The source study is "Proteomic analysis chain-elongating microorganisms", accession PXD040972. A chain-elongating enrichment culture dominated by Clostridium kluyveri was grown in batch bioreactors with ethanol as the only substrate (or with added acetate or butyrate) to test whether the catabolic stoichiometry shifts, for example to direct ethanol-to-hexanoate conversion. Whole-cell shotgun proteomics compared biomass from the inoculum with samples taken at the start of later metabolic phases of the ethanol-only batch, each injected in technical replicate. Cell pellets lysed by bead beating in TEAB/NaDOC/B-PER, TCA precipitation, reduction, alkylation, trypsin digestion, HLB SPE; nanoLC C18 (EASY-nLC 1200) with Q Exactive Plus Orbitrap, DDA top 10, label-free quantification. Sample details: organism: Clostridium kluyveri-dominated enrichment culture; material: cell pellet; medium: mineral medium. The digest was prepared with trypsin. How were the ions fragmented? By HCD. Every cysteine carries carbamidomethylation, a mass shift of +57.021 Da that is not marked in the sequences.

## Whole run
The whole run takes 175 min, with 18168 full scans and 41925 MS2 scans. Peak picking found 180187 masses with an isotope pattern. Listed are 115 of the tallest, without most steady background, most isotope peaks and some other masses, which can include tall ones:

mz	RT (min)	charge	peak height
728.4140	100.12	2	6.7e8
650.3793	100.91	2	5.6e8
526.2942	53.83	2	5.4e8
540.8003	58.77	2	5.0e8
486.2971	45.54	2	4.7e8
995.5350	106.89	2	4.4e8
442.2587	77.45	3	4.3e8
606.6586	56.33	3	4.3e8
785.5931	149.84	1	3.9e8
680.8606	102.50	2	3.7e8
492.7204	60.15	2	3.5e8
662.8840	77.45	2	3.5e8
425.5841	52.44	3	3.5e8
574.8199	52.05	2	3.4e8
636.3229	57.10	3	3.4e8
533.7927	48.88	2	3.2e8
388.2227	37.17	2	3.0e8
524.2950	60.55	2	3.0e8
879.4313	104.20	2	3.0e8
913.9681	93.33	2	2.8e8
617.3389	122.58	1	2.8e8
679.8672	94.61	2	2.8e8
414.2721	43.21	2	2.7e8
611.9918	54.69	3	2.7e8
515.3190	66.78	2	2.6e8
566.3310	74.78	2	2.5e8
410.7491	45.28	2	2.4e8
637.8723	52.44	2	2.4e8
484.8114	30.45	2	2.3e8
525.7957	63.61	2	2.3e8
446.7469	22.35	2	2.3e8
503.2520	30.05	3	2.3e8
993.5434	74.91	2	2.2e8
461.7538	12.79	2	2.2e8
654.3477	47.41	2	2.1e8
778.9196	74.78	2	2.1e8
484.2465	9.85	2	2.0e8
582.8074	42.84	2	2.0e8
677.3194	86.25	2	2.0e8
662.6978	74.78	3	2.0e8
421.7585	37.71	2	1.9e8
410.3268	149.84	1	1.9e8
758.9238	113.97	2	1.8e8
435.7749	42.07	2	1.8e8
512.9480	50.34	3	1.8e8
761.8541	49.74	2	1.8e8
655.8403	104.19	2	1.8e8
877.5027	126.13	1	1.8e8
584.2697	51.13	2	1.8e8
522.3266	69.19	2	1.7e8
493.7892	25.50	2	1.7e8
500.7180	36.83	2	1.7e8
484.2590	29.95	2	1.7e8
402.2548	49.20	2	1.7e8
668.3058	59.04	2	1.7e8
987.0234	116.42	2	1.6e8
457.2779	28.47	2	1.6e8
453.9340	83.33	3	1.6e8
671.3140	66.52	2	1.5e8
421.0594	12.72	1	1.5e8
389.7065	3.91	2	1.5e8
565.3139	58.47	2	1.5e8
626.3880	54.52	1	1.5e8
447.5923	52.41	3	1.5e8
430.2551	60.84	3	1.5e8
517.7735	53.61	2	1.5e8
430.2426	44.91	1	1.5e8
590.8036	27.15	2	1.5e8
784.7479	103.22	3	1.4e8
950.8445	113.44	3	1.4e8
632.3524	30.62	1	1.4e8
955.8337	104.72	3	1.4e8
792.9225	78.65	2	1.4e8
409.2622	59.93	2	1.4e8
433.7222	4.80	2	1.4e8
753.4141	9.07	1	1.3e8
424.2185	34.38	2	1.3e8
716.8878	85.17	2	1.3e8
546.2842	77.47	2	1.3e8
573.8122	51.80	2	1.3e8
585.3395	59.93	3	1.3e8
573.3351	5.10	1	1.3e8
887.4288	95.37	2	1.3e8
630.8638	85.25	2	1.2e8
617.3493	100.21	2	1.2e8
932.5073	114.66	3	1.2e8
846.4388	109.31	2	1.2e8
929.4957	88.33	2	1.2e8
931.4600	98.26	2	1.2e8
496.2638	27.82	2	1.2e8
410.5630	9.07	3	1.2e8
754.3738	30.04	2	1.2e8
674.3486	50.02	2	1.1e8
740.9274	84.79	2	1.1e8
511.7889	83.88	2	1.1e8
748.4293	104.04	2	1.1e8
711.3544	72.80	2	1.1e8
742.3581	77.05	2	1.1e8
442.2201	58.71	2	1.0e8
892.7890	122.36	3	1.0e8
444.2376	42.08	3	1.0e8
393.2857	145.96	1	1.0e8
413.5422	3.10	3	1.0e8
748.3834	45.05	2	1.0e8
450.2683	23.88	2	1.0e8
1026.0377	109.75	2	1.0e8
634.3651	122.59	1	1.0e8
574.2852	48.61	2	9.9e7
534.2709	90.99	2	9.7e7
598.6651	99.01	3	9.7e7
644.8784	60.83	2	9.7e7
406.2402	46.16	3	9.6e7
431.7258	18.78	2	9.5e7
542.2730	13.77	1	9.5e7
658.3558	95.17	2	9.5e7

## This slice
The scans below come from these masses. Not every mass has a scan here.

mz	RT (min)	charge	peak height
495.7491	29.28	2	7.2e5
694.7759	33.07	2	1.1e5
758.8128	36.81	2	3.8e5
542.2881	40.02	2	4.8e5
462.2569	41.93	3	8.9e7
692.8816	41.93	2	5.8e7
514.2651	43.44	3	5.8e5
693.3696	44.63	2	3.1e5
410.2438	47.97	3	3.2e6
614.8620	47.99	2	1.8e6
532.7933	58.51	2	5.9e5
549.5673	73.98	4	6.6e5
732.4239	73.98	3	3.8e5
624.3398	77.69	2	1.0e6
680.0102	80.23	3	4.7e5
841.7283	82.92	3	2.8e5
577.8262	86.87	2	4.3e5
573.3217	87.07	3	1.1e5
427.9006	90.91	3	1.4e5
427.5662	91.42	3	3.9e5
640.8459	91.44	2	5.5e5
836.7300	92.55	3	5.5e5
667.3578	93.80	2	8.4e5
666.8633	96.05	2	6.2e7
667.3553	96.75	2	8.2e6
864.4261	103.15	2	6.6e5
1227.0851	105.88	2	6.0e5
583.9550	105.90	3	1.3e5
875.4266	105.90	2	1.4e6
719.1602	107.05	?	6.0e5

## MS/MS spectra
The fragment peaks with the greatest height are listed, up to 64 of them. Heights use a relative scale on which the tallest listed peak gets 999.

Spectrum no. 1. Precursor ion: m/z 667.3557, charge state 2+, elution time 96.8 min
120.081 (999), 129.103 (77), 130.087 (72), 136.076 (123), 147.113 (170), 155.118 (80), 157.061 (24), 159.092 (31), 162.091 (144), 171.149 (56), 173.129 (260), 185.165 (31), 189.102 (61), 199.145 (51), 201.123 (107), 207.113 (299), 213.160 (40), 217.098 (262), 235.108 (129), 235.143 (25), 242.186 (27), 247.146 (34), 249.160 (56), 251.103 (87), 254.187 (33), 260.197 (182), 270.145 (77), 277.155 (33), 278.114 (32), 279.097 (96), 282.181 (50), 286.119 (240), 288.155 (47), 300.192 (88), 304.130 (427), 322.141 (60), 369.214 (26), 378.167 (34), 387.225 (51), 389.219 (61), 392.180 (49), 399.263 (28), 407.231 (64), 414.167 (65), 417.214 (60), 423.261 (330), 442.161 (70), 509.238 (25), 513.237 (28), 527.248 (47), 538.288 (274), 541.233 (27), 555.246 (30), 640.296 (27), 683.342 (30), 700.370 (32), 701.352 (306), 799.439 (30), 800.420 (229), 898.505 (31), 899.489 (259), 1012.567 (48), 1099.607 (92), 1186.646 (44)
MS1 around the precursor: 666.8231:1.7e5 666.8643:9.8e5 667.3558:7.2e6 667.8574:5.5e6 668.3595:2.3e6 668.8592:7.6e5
Explained peaks:
147.11  y1 +K
260.20  y2 +I
423.26  y3 +Y
538.29  y4 +N[Deamidated]
701.35  y5 +Y
800.42  y6 +V
899.49  y7 +V
1012.57  y8 +I
1099.61  y9 +S
1186.65  y10 +S
235.11  b2 +FS
322.14  b3 +S
129.10  y1-H2O
130.09  y1-NH3
242.19  y2-H2O
217.10  b2-H2O
304.13  b3-H2O
417.21  b4-H2O
207.11  a2
171.15  internal VV-CO
173.13  internal SI-CO
185.17  internal IV-CO
199.15  internal VV
201.12  internal SI
213.16  internal IV
249.16  internal YI-CO
251.10  internal YN[Deamidated]-CO
270.15  internal SSI-H2O
277.16  internal YI
279.10  internal YN[Deamidated]
282.18  internal SIV-H2O
288.16  internal SSI
300.19  internal SIV
378.17  internal VYN[Deamidated]
387.23  internal SSIV
392.18  internal N[Deamidated]YI
399.26  internal SIVV
442.16  internal YN[Deamidated]Y
541.23  internal VYN[Deamidated]Y
555.25  internal YN[Deamidated]YI
120.08  immonium F
136.08  immonium Y
Rank 1: FSSIVVYN[Deamidated]YIK
How sure: 99%

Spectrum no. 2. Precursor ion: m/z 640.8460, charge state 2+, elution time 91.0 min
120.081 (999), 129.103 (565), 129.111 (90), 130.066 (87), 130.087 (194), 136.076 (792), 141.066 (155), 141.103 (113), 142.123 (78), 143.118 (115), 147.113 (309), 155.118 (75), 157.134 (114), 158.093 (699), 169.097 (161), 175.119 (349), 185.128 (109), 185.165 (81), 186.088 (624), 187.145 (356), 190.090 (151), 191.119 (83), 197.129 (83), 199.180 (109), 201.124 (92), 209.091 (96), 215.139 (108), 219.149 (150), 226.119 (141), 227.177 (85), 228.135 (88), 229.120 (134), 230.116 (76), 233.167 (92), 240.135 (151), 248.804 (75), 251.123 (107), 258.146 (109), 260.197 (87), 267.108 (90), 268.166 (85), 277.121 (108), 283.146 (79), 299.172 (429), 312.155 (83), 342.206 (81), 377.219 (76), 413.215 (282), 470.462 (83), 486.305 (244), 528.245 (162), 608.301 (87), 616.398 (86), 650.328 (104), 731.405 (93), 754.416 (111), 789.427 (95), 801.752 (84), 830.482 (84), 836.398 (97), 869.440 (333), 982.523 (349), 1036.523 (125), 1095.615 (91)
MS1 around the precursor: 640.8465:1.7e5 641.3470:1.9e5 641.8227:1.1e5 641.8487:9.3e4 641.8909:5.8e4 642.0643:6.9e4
Explained peaks:
147.11  y1 +K
413.22  y3 +HE
528.25  y4 +D
754.42  y6 +IL
869.44  y7 +D
982.52  y8 +L
1095.62  y9 +I
186.09  b2 +NA
299.17  b3 +I
129.10  y1-H2O
130.09  y1-NH3
258.15  y2-H2O
158.09  a2
342.21  internal ILD
Rank 1: NAILDILDHEK
How sure: 99%

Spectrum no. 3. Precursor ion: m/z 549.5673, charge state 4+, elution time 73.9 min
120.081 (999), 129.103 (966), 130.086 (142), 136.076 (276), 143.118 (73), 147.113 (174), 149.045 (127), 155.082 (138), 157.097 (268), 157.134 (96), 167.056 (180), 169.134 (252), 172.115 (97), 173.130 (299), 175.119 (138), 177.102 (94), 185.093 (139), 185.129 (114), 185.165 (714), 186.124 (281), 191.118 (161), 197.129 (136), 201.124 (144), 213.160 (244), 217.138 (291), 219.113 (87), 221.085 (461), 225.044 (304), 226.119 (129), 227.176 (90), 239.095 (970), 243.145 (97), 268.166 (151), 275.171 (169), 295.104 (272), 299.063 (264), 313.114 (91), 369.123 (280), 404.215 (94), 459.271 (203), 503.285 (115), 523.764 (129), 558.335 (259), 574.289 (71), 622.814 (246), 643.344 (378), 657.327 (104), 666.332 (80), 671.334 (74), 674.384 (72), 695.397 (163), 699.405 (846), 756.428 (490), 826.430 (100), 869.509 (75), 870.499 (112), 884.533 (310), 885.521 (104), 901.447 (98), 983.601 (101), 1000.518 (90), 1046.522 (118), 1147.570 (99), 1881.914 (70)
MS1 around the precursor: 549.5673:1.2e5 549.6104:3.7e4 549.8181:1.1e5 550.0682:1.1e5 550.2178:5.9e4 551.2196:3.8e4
Explained peaks:
147.11  y1 +K
275.17  y3 +GA
404.22  y4 +E
503.29  y5 +V
699.41  y7 +PV
884.53  y9 +GK
983.60  y10 +V
213.16  b2 +VL
1000.52  b9
129.10  y1-H2O
130.09  y1-NH3
201.12  y2-NH3
185.17  a2
Rank 1: VLMINKDEGLVVGKPVVEGAK
How sure: 90%

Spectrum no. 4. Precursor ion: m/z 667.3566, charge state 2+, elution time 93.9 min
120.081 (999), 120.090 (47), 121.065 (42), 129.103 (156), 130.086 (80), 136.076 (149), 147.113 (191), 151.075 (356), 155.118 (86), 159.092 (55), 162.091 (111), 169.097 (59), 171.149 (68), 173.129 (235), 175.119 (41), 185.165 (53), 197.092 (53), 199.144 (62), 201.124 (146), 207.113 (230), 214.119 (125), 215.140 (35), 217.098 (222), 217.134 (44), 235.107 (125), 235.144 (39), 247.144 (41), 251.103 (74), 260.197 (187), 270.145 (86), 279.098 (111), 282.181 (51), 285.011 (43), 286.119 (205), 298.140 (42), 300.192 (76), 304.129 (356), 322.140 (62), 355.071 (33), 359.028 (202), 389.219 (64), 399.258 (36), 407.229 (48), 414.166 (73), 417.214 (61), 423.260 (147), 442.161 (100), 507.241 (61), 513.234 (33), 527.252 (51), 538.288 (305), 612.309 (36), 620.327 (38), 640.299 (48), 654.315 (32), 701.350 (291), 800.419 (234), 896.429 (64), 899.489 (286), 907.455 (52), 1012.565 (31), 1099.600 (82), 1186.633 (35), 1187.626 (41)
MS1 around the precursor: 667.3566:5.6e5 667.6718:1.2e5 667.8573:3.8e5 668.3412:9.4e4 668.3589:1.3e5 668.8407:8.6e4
Same precursor as scan 1, but 3 min earlier. The peaks in common include scan 1's y3, y4, y5, y6, y7, y8, y9 and y10.
Explained peaks:
147.11  y1 +K
260.20  y2 +I
423.26  y3 +Y
538.29  y4 +N[Deamidated]
701.35  y5 +Y
800.42  y6 +V
899.49  y7 +V
1012.57  y8 +I
1099.60  y9 +S
1186.63  y10 +S
235.11  b2 +FS
322.14  b3 +S
129.10  y1-H2O
130.09  y1-NH3
217.10  b2-H2O
304.13  b3-H2O
417.21  b4-H2O
207.11  a2
171.15  internal VV-CO
173.13  internal SI-CO
199.14  internal VV
201.12  internal SI
251.10  internal YN[Deamidated]-CO
279.10  internal YN[Deamidated]
282.18  internal SIV-H2O
300.19  internal SIV
399.26  internal SIVV
442.16  internal YN[Deamidated]Y
120.08  immonium F
136.08  immonium Y
Rank 1: FSSIVVYN[Deamidated]YIK
How sure: 99%

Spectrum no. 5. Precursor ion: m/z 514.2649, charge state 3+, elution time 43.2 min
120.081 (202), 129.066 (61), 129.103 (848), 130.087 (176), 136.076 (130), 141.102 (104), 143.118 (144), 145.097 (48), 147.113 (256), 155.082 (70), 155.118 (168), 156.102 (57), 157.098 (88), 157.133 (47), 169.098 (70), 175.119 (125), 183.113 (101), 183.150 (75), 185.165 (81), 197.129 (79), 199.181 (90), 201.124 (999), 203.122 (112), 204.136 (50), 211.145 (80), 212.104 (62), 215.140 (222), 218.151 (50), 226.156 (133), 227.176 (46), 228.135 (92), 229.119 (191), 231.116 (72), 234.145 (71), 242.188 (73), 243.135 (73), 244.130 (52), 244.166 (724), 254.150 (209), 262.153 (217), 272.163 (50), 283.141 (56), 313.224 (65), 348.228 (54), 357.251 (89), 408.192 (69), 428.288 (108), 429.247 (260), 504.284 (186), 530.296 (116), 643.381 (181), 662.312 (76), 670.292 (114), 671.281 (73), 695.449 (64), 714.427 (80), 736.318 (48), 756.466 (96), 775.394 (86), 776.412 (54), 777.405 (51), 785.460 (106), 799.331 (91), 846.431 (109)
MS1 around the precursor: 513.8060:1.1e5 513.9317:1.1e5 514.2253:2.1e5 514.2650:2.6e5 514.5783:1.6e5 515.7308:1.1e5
Explained peaks:
175.12  y1 +R
262.15  y2 +S
662.31  y6
775.39  y7 +L
846.43  y8 +A
243.14  b2 +IE
215.14  a2
Rank 1: IETAAAHALGVEDSR via the M+1 peak
How sure: 80%

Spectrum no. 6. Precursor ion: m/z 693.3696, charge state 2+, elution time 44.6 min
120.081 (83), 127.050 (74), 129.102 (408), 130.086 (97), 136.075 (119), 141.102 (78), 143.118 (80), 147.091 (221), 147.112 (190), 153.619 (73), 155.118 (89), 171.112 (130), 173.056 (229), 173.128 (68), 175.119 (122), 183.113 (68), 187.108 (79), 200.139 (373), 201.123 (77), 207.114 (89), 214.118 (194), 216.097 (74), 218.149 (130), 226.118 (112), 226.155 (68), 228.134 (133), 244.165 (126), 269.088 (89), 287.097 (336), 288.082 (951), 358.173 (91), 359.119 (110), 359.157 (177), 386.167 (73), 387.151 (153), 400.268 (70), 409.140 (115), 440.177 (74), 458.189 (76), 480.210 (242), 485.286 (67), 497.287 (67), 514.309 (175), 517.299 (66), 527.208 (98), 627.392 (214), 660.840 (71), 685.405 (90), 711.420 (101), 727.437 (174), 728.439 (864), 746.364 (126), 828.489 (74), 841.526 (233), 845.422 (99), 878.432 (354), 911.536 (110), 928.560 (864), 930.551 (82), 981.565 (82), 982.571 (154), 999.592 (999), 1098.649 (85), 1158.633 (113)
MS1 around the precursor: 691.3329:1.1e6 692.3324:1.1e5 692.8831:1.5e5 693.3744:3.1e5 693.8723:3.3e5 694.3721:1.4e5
Explained peaks:
147.11  y1 +K
244.17  y2 +P
400.27  y3 +R
514.31  y4 +N
627.39  y5 +L
728.44  y6 +T
841.53  y7 +I
928.56  y8 +S
999.59  y9 +A
1098.65  y10 +V
173.06  b2 +DG
288.08  b3 +N[Deamidated]
387.15  b4 +V
458.19  b5 +A
129.10  y1-H2O
130.09  y1-NH3
226.16  y2-H2O
497.29  y4-NH3
711.42  y6-NH3
911.54  y8-NH3
982.57  y9-NH3
440.18  b5-H2O
527.21  b6-H2O
359.16  a4
143.12  internal VA-CO
171.11  internal VA
173.13  internal SI-CO
183.11  internal SI-H2O
200.14  internal LN-CO
201.12  internal SI
228.13  internal LN
485.29  internal TLNR
Rank 1: DGN[Deamidated]VASITLNRPK
How sure: 98%

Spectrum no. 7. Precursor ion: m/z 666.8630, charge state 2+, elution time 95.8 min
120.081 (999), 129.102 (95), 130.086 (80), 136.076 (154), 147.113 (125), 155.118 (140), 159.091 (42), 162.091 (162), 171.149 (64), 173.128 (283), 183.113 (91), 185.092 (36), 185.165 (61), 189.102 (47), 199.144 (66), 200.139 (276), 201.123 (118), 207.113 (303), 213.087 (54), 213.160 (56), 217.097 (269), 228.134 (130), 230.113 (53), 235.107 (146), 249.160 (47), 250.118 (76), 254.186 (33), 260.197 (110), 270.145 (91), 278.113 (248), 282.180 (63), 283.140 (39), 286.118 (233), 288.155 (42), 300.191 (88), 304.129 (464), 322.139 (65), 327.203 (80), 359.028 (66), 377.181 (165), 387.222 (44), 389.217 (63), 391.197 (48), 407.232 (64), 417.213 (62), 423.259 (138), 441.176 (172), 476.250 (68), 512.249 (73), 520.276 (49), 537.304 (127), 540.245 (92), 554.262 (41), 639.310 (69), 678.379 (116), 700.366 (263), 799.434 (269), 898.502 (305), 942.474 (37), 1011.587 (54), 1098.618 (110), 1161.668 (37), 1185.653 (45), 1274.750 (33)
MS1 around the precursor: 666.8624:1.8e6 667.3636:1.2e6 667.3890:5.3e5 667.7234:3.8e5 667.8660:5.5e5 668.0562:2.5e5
Relative to scan 1, the neutral mass is about 0.99 Da lighter. Shared peaks include scan 1's b2, b3, y1, y2 and y3. Moved by the same mass: scan 1's y4 to 537.30, y5 to 700.37, y6 to 799.43, y7 to 898.50, y8 to 1011.59.
Explained peaks:
147.11  y1 +K
260.20  y2 +I
423.26  y3 +Y
537.30  y4 +N
700.37  y5 +Y
799.43  y6 +V
898.50  y7 +V
1011.59  y8 +I
1098.62  y9 +S
1185.65  y10 +S
235.11  b2 +FS
322.14  b3 +S
129.10  y1-H2O
130.09  y1-NH3
520.28  y4-NH3
217.10  b2-H2O
304.13  b3-H2O
417.21  b4-H2O
207.11  a2
171.15  internal VV-CO
173.13  internal SI-CO
183.11  internal SI-H2O
185.17  internal IV-CO
199.14  internal VV
201.12  internal SI
213.16  internal IV
250.12  internal YN-CO
270.15  internal SSI-H2O
278.11  internal YN
282.18  internal SIV-H2O
288.16  internal SSI
300.19  internal SIV
377.18  internal VYN
387.22  internal SSIV
391.20  internal NYI
441.18  internal YNY
476.25  internal VVYN
540.25  internal VYNY
554.26  internal YNYI
120.08  immonium F
136.08  immonium Y
Rank 1: FSSIVVYNYIK
How sure: 99%

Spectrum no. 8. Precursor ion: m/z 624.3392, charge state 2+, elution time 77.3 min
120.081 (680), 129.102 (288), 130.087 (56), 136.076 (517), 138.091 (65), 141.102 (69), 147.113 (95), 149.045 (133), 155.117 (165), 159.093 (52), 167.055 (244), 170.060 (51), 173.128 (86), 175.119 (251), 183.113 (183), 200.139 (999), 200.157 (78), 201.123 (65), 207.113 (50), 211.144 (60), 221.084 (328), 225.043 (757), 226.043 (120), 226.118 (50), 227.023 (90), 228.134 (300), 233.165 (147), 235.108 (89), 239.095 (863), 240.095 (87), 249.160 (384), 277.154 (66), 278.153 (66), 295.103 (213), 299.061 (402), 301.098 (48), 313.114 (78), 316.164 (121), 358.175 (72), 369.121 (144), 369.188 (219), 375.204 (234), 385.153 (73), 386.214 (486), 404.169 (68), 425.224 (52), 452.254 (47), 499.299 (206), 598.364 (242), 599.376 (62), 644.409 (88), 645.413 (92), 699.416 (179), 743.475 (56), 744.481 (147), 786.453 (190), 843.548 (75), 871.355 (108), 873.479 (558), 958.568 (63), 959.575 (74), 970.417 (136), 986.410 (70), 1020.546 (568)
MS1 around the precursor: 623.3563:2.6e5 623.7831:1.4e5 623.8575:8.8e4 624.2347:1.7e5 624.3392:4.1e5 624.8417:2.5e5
Explained peaks:
175.12  y1 +R
386.21  y3 +PN
499.30  y4 +I
598.36  y5 +V
699.42  y6 +T
786.45  y7 +S
873.48  y8 +S
1020.55  y9 +F
228.13  b2 +NL
375.20  b3 +F
369.19  y3-NH3
358.18  b3-NH3
200.14  a2
173.13  internal TV-CO
183.11  internal TV-H2O
201.12  internal TV
207.11  internal FS-CO
211.14  internal IP
235.11  internal FS
120.08  immonium F
Rank 1: NLFSSTVIPNR
How sure: 99%

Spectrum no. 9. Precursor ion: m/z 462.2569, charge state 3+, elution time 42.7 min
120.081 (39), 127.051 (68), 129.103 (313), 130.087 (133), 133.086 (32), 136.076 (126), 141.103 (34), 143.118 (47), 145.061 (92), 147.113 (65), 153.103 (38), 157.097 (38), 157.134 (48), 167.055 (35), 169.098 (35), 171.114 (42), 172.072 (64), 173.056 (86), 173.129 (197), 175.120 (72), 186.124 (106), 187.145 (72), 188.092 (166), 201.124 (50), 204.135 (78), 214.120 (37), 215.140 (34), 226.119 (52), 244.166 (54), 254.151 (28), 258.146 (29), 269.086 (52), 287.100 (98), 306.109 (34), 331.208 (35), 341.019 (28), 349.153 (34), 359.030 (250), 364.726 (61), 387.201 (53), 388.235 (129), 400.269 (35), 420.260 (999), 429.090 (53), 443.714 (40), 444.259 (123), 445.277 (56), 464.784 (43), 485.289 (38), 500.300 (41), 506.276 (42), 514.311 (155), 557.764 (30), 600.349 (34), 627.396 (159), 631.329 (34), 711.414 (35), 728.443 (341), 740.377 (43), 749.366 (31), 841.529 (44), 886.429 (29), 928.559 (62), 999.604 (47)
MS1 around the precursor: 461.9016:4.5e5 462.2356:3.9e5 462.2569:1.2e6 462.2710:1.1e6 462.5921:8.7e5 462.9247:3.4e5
Compared with scan 6, the neutral mass is about 0.98 Da lighter. Recurring here: scan 6's y2, y3, y4, y5, y6, y7, y8 and y9. Moved by the same mass: that scan's b3 to 287.10.
Explained peaks:
147.11  y1 +K
244.17  y2 +P
400.27  y3 +R
514.31  y4 +N
627.40  y5 +L
728.44  y6 +T
364.73  y6²⁺
841.53  y7 +I
928.56  y8 +S
464.78  y8²⁺
999.60  y9 +A
500.30  y9²⁺
173.06  b2 +DG
287.10  b3 +N
129.10  y1-H2O
130.09  y1-NH3
711.41  y6-NH3
269.09  b3-H2O
145.06  a2
258.15  internal VAS
Rank 1: DGNVASITLNRPK
How sure: 99%

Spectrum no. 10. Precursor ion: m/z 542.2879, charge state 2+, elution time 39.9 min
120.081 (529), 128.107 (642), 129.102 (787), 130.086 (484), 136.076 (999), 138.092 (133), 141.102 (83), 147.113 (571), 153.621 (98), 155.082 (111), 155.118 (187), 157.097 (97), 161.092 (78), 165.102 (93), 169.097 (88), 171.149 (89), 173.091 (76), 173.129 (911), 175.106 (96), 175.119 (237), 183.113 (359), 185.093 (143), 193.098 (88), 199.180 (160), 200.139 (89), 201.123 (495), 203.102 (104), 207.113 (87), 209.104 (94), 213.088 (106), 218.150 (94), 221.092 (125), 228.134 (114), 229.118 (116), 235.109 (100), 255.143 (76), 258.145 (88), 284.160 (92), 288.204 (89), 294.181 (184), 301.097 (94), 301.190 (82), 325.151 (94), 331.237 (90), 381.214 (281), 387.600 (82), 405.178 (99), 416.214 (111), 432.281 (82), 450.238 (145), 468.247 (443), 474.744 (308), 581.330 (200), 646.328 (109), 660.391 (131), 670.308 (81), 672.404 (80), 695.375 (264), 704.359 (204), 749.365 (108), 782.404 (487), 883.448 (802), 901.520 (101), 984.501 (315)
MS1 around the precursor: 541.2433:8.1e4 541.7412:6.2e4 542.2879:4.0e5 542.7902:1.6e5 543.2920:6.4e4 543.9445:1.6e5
Explained peaks:
147.11  y1 +K
294.18  y2 +F
381.21  y3 +S
468.25  y4 +S
581.33  y5 +L
695.38  y6 +N
782.40  y7 +S
883.45  y8 +T
984.50  y9 +T
201.12  b2 +VT
129.10  y1-H2O
130.09  y1-NH3
450.24  y4-H2O
183.11  b2-H2O
284.16  b3-H2O
173.13  a2
175.11  internal TT-CO
185.09  internal TT-H2O
200.14  internal NL-CO
203.10  internal TT
207.11  internal SF-CO
228.13  internal NL
235.11  internal SF
416.21  internal TSNL
120.08  immonium F
Rank 1: VTTSNLSSFK
How sure: 99%

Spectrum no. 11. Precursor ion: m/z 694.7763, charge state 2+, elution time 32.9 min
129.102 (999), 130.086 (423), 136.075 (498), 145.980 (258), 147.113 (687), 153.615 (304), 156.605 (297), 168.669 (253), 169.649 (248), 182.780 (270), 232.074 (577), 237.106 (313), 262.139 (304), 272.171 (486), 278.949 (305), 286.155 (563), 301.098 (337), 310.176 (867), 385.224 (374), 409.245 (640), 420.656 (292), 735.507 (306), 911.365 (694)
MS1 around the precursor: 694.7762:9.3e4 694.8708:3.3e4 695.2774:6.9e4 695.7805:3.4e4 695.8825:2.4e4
Explained peaks: -
Rank 1: none found

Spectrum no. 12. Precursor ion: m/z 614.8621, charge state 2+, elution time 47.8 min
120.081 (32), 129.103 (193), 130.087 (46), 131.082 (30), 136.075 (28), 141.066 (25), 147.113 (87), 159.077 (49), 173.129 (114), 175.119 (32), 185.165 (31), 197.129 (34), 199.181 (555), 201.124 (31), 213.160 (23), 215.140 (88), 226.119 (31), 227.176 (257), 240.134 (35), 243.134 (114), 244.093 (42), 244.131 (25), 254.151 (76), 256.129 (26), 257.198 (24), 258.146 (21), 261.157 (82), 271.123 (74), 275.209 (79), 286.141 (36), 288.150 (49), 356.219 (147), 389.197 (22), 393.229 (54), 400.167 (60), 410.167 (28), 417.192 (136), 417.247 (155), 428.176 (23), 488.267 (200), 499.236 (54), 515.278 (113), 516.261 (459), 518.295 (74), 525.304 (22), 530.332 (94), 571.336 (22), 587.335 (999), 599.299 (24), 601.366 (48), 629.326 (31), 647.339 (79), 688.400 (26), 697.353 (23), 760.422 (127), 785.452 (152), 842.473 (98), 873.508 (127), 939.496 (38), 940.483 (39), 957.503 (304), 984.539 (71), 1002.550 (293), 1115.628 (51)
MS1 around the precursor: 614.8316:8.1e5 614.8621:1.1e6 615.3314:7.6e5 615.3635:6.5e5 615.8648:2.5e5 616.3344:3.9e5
Explained peaks:
147.11  y1 +K
275.21  y2 +K
518.30  y4 +NE
647.34  y5 +E
760.42  y6 +L
873.51  y7 +L
1002.55  y8 +E
1115.63  y9 +I
227.18  b2 +II
356.22  b3 +E
129.10  y1-H2O
130.09  y1-NH3
257.20  y2-H2O
629.33  y5-H2O
984.54  y8-H2O
199.18  a2
Rank 1: IIELLENEKK
How sure: 99%

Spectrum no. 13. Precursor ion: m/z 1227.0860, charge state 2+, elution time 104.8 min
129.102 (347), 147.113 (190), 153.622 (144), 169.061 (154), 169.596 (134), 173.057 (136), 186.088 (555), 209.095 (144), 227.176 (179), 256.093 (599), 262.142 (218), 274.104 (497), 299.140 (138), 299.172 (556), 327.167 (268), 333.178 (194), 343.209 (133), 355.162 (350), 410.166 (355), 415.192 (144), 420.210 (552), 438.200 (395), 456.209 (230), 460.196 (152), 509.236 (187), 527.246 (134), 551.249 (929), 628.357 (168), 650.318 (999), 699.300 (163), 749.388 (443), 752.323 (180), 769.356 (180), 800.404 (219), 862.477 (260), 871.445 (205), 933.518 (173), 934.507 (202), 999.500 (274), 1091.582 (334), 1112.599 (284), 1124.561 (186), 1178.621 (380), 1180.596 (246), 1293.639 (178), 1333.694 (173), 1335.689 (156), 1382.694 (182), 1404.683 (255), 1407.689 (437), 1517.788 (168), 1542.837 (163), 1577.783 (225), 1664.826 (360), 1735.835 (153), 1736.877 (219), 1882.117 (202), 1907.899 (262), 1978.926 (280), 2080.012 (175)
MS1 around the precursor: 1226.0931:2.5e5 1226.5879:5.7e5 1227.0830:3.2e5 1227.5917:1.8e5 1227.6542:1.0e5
Explained peaks: -
Rank 1: not identified

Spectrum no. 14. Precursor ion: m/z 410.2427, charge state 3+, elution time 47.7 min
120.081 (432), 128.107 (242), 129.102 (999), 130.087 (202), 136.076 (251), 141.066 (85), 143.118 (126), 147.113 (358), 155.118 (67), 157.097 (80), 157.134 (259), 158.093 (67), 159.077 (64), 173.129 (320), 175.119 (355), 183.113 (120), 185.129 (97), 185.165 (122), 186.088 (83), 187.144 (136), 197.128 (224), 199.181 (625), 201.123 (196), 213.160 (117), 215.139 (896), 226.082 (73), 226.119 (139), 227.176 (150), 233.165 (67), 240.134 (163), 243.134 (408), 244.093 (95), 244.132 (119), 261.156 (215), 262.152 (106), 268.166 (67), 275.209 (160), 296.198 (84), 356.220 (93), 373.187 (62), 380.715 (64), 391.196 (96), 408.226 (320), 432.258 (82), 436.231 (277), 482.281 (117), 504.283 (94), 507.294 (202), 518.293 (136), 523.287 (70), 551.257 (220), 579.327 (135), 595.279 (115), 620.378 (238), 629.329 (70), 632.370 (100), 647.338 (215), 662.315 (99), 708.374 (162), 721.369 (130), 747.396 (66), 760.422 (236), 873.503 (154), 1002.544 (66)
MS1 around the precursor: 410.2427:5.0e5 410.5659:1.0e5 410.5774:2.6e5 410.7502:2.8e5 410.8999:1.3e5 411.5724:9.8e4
Same neutral mass as scan 12, in a different charge state and at about the same time. The peaks in common include that scan's b3, y1, y2, y4, y5, y6, y7 and y8.
Explained peaks:
147.11  y1 +K
275.21  y2 +K
518.29  y4 +NE
647.34  y5 +E
760.42  y6 +L
380.72  y6²⁺
873.50  y7 +L
1002.54  y8 +E
227.18  b2 +II
356.22  b3 +E
129.10  y1-H2O
130.09  y1-NH3
629.33  y5-H2O
199.18  a2
Rank 1: IIELLENEKK
How sure: 99%

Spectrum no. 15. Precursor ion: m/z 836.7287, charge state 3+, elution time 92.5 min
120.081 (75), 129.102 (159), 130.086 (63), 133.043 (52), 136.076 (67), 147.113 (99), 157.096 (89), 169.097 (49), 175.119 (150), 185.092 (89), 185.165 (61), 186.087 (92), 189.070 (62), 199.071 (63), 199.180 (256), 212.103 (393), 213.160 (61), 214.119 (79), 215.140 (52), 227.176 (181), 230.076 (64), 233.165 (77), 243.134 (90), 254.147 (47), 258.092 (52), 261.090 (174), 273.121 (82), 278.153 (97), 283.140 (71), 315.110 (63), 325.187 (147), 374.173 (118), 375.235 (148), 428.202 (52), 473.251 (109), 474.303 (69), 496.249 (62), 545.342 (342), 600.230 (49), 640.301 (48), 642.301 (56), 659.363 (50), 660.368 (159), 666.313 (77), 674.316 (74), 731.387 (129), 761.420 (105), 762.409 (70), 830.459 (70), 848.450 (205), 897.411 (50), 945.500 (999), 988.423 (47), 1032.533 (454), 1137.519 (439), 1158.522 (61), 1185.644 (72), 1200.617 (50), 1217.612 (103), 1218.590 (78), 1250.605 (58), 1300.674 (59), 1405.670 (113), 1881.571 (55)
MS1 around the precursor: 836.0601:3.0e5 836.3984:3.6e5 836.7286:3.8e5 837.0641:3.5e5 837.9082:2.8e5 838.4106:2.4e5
Explained peaks:
175.12  y1 +R
375.24  y3 +SL
474.30  y4 +V
545.34  y5 +A
660.37  y6 +D
761.42  y7 +T
848.45  y8 +S
945.50  y9 +P
473.25  y9²⁺
1032.53  y10 +S
1217.61  y12 +GQ
1405.67  y14 +GM
227.18  b2 +IL
674.32  b6
988.42  b9 +GPC
1158.52  b11 +IG
666.31  y13-NH3²⁺
199.18  a2
157.10  internal SP-CO
185.09  internal SP
186.09  internal GQ
189.07  internal GM
215.14  internal LE-CO
243.13  internal LE
258.09  internal PC
273.12  internal GQS
315.11  internal CGP
133.04  immonium C(cam)
Rank 1: ILESACGPCIGMGQSPSTDAVSLR via the M+2 peak
How sure: 99%

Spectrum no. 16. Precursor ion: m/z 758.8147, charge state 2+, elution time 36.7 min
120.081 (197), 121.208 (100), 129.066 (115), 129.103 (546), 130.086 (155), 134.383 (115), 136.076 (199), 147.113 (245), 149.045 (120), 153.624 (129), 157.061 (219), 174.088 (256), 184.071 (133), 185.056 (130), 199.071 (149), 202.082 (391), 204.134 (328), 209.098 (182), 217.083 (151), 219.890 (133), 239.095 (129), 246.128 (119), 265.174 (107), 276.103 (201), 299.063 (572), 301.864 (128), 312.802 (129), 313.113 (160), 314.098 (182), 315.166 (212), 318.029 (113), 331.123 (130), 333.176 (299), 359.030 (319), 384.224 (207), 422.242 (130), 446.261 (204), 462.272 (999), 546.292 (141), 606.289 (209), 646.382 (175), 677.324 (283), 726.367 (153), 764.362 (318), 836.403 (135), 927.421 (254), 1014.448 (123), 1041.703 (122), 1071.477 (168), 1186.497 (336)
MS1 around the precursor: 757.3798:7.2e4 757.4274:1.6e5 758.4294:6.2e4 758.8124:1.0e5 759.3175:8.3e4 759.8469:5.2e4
Explained peaks:
147.11  y1 +K
204.13  y2 +G
333.18  y3 +E
446.26  y4 +I
606.29  y5 +C
677.32  y6 +A
764.36  y7 +S
927.42  y8 +Y
1014.45  y9 +S
1071.48  y10 +G
1186.50  y11 +D
202.08  b2 +NS
331.12  b3 +E
129.10  y1-H2O
130.09  y1-NH3
315.17  y3-H2O
184.07  b2-H2O
185.06  b2-NH3
313.11  b3-H2O
314.10  b3-NH3
174.09  a2
199.07  internal SE-H2O
217.08  internal SE
136.08  immonium Y
Rank 1: NSEDGSYSACIEGK
How sure: 99%

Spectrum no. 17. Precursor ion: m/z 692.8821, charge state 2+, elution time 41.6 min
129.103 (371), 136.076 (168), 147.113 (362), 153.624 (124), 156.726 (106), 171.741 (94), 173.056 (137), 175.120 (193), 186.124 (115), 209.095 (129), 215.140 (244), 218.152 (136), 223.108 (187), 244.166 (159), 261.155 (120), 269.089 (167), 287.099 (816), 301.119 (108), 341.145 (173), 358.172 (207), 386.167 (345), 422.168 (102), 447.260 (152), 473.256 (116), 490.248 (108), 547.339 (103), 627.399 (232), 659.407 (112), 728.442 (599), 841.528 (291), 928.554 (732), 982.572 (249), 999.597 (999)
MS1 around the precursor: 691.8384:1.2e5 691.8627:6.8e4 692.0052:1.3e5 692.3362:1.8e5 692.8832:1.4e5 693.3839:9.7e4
Same neutral mass as scan 9, at another charge. Recurring here: scan 9's b3, y1, y2, y5, y6, y7, y8 and y9.
Explained peaks:
147.11  y1 +K
244.17  y2 +P
627.40  y5 +LNR
728.44  y6 +T
841.53  y7 +I
928.55  y8 +S
999.60  y9 +A
173.06  b2 +DG
287.10  b3 +N
386.17  b4 +V
129.10  y1-H2O
982.57  y9-NH3
269.09  b3-H2O
358.17  a4
215.14  internal IT
Rank 1: DGNVASITLNRPK
How sure: 99%

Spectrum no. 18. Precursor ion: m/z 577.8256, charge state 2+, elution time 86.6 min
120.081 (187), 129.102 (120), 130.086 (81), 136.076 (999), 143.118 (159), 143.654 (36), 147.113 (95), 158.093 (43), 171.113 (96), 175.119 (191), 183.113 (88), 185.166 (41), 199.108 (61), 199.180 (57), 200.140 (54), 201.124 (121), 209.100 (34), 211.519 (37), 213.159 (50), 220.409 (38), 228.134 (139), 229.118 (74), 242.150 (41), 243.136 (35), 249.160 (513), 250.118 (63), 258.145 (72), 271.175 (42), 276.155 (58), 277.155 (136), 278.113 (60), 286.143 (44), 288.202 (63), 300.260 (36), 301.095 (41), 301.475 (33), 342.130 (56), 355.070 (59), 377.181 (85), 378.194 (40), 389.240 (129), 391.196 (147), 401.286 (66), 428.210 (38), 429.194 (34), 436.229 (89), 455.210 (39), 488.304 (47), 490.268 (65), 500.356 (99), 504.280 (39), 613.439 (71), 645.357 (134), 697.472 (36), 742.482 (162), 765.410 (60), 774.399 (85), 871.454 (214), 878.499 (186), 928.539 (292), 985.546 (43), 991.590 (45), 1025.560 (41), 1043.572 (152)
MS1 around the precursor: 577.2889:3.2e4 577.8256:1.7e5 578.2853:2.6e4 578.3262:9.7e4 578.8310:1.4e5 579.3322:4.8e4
Explained peaks:
147.11  y1 +K
276.16  y2 +E
389.24  y3 +L
488.30  y4 +V
765.41  y6 +NY
878.50  y7 +I
991.59  y8 +I
277.16  b2 +YI
504.28  b4 +IN
129.10  y1-H2O
130.09  y1-NH3
258.15  y2-H2O
249.16  a2
377.18  internal NYV
391.20  internal INY
490.27  internal INYV
136.08  immonium Y
Rank 1: YIINYVLEK
How sure: 99%

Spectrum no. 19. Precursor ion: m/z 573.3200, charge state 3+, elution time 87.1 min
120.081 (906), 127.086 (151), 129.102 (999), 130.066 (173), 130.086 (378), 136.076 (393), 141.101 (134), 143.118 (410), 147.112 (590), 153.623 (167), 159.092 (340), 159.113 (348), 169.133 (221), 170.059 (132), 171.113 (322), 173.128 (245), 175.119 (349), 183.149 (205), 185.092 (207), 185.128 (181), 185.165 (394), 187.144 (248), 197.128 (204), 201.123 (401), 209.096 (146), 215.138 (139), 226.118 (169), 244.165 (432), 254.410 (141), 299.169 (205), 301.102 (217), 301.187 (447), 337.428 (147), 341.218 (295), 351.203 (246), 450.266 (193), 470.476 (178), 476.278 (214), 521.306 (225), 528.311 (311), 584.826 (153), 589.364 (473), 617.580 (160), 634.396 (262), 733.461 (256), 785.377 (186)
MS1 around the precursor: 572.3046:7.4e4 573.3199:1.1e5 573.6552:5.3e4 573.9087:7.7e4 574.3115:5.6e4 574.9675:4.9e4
Explained peaks:
147.11  y1 +K
351.20  y3 +GF
450.27  y4 +V
521.31  y5 +A
634.40  y6 +I
733.46  y7 +V
785.38  b7
129.10  y1-H2O
130.09  y1-NH3
341.22  internal IAVG
120.08  immonium F
Rank 1: KQNIDADTVVIAVGFK
How sure: 90%

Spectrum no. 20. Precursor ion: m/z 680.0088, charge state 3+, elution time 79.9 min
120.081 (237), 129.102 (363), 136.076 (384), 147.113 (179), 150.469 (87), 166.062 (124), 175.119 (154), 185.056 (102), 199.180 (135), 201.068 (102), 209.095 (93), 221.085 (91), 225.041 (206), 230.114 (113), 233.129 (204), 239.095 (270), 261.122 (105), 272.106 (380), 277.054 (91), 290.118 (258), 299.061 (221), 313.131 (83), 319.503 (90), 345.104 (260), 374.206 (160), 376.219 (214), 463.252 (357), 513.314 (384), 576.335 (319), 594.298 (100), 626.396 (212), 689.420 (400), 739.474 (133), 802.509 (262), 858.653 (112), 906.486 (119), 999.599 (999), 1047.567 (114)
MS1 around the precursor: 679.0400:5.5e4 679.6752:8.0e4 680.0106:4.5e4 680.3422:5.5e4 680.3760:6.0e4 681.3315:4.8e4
Explained peaks:
147.11  y1 +K
376.22  y4 +TGA
463.25  y5 +S
576.34  y6 +I
689.42  y7 +I
802.51  y8 +I
345.10  b3 +DND
129.10  y1-H2O
230.11  internal TGA
136.08  immonium Y
Rank 1: DNDLKYDENQIIISTGAK via the M+1 peak
How sure: 85%

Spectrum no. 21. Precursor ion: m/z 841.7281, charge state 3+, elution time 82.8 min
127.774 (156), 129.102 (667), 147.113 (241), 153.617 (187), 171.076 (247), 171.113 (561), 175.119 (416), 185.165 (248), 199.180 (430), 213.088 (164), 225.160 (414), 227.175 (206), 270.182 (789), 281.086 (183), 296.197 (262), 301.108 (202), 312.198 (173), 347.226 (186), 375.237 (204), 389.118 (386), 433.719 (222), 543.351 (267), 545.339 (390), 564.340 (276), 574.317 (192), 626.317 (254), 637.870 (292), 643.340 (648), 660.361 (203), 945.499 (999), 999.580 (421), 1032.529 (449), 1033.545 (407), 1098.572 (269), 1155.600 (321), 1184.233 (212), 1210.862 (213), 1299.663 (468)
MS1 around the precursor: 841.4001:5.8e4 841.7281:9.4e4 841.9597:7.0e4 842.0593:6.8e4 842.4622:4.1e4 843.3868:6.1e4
Explained peaks:
175.12  y1 +R
375.24  y3 +SL
545.34  y5 +AV
660.36  y6 +D
945.50  y9 +PST
1032.53  y10 +S
227.18  b2 +IL
643.34  y6-NH3
199.18  a2
Rank 1: ILESACGPCIGM[Oxidation]GQSPSTDAVSLR via the M+1 peak
How sure: 90%

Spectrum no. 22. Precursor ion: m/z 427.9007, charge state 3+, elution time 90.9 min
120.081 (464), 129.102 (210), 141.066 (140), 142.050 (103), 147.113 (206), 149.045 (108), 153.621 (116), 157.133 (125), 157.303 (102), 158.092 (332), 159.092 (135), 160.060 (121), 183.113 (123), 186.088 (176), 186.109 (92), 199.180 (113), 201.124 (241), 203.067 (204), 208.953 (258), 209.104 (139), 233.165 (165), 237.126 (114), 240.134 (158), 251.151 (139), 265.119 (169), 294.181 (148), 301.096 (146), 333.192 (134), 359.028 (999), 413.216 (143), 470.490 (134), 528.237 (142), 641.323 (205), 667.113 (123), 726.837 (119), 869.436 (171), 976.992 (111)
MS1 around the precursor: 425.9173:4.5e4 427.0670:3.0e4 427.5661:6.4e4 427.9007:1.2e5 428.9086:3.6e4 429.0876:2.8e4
Explained peaks:
147.11  y1 +K
413.22  y3 +HE
528.24  y4 +D
641.32  y5 +L
869.44  y7 +DI
186.09  b2 +NA
129.10  y1-H2O
158.09  a2
Rank 1: NAILDILDHEK via the M+1 peak
How sure: 99%

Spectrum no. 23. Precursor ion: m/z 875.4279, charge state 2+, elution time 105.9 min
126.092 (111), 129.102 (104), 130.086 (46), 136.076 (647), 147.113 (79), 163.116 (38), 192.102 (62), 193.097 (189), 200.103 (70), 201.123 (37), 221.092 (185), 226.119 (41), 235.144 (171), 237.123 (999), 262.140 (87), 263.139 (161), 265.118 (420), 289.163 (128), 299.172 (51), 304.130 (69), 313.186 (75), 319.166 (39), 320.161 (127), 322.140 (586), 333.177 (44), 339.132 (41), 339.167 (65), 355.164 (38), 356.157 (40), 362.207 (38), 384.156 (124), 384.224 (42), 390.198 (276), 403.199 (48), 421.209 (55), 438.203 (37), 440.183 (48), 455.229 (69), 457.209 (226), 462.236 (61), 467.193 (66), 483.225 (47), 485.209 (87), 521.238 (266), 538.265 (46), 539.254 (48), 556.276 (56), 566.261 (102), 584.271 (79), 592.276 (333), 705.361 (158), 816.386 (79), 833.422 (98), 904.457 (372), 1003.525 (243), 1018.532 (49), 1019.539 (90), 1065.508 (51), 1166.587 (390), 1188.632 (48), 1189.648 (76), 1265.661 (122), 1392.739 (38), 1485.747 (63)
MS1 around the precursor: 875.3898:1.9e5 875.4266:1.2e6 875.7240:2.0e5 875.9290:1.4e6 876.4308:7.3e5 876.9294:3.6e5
Explained peaks:
147.11  y1 +K
262.14  y2 +D
333.18  y3 +A
390.20  y4 +G
521.24  y5 +M
592.28  y6 +A
705.36  y7 +I
833.42  y8 +Q
904.46  y9 +A
1003.53  y10 +V
1166.59  y11 +Y
1265.66  y12 +V
1485.75  y14 +GY
265.12  b2 +TY
322.14  b3 +G
584.27  b5 +YV
129.10  y1-H2O
130.09  y1-NH3
816.39  y8-NH3
304.13  b3-H2O
467.19  b4-H2O
566.26  b5-H2O
237.12  a2
556.28  a5
193.10  internal YG-CO
200.10  internal AQ
221.09  internal YG
235.14  internal YV-CO
263.14  internal YV
299.17  internal VAQ
313.19  internal AQI
320.16  internal GYV
362.21  internal VYV
384.16  internal YGY
384.22  internal AQIA
462.24  internal YVAQ
483.23  internal YGYV
136.08  immonium Y
Rank 1: TYGYVYVAQIAMGADK
How sure: 99%

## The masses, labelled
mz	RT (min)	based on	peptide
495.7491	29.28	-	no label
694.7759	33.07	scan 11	no label
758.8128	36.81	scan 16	NSEDGSYSACIEGK
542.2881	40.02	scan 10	VTTSNLSSFK
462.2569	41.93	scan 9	DGNVASITLNRPK
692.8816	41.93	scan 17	DGNVASITLNRPK
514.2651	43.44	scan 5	IETAAAHALGVEDSR via the M+1 peak (uncertain)
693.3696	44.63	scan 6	DGN[Deamidated]VASITLNRPK
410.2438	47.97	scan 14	IIELLENEKK
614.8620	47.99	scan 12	IIELLENEKK
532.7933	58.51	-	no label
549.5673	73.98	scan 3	VLMINKDEGLVVGKPVVEGAK
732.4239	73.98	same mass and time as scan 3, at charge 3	VLMINKDEGLVVGKPVVEGAK
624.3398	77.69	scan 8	NLFSSTVIPNR
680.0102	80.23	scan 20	DNDLKYDENQIIISTGAK via the M+1 peak
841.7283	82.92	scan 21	ILESACGPCIGM[Oxidation]GQSPSTDAVSLR via the M+1 peak
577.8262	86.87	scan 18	YIINYVLEK
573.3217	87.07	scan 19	KQNIDADTVVIAVGFK
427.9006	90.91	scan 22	NAILDILDHEK via the M+1 peak
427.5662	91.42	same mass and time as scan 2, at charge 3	NAILDILDHEK
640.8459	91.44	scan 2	NAILDILDHEK
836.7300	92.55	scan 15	ILESACGPCIGMGQSPSTDAVSLR via the M+2 peak
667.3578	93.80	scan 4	FSSIVVYN[Deamidated]YIK
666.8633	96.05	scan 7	FSSIVVYNYIK
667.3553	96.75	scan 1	FSSIVVYN[Deamidated]YIK
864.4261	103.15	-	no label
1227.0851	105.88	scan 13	no label
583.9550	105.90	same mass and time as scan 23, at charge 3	TYGYVYVAQIAMGADK
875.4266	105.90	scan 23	TYGYVYVAQIAMGADK
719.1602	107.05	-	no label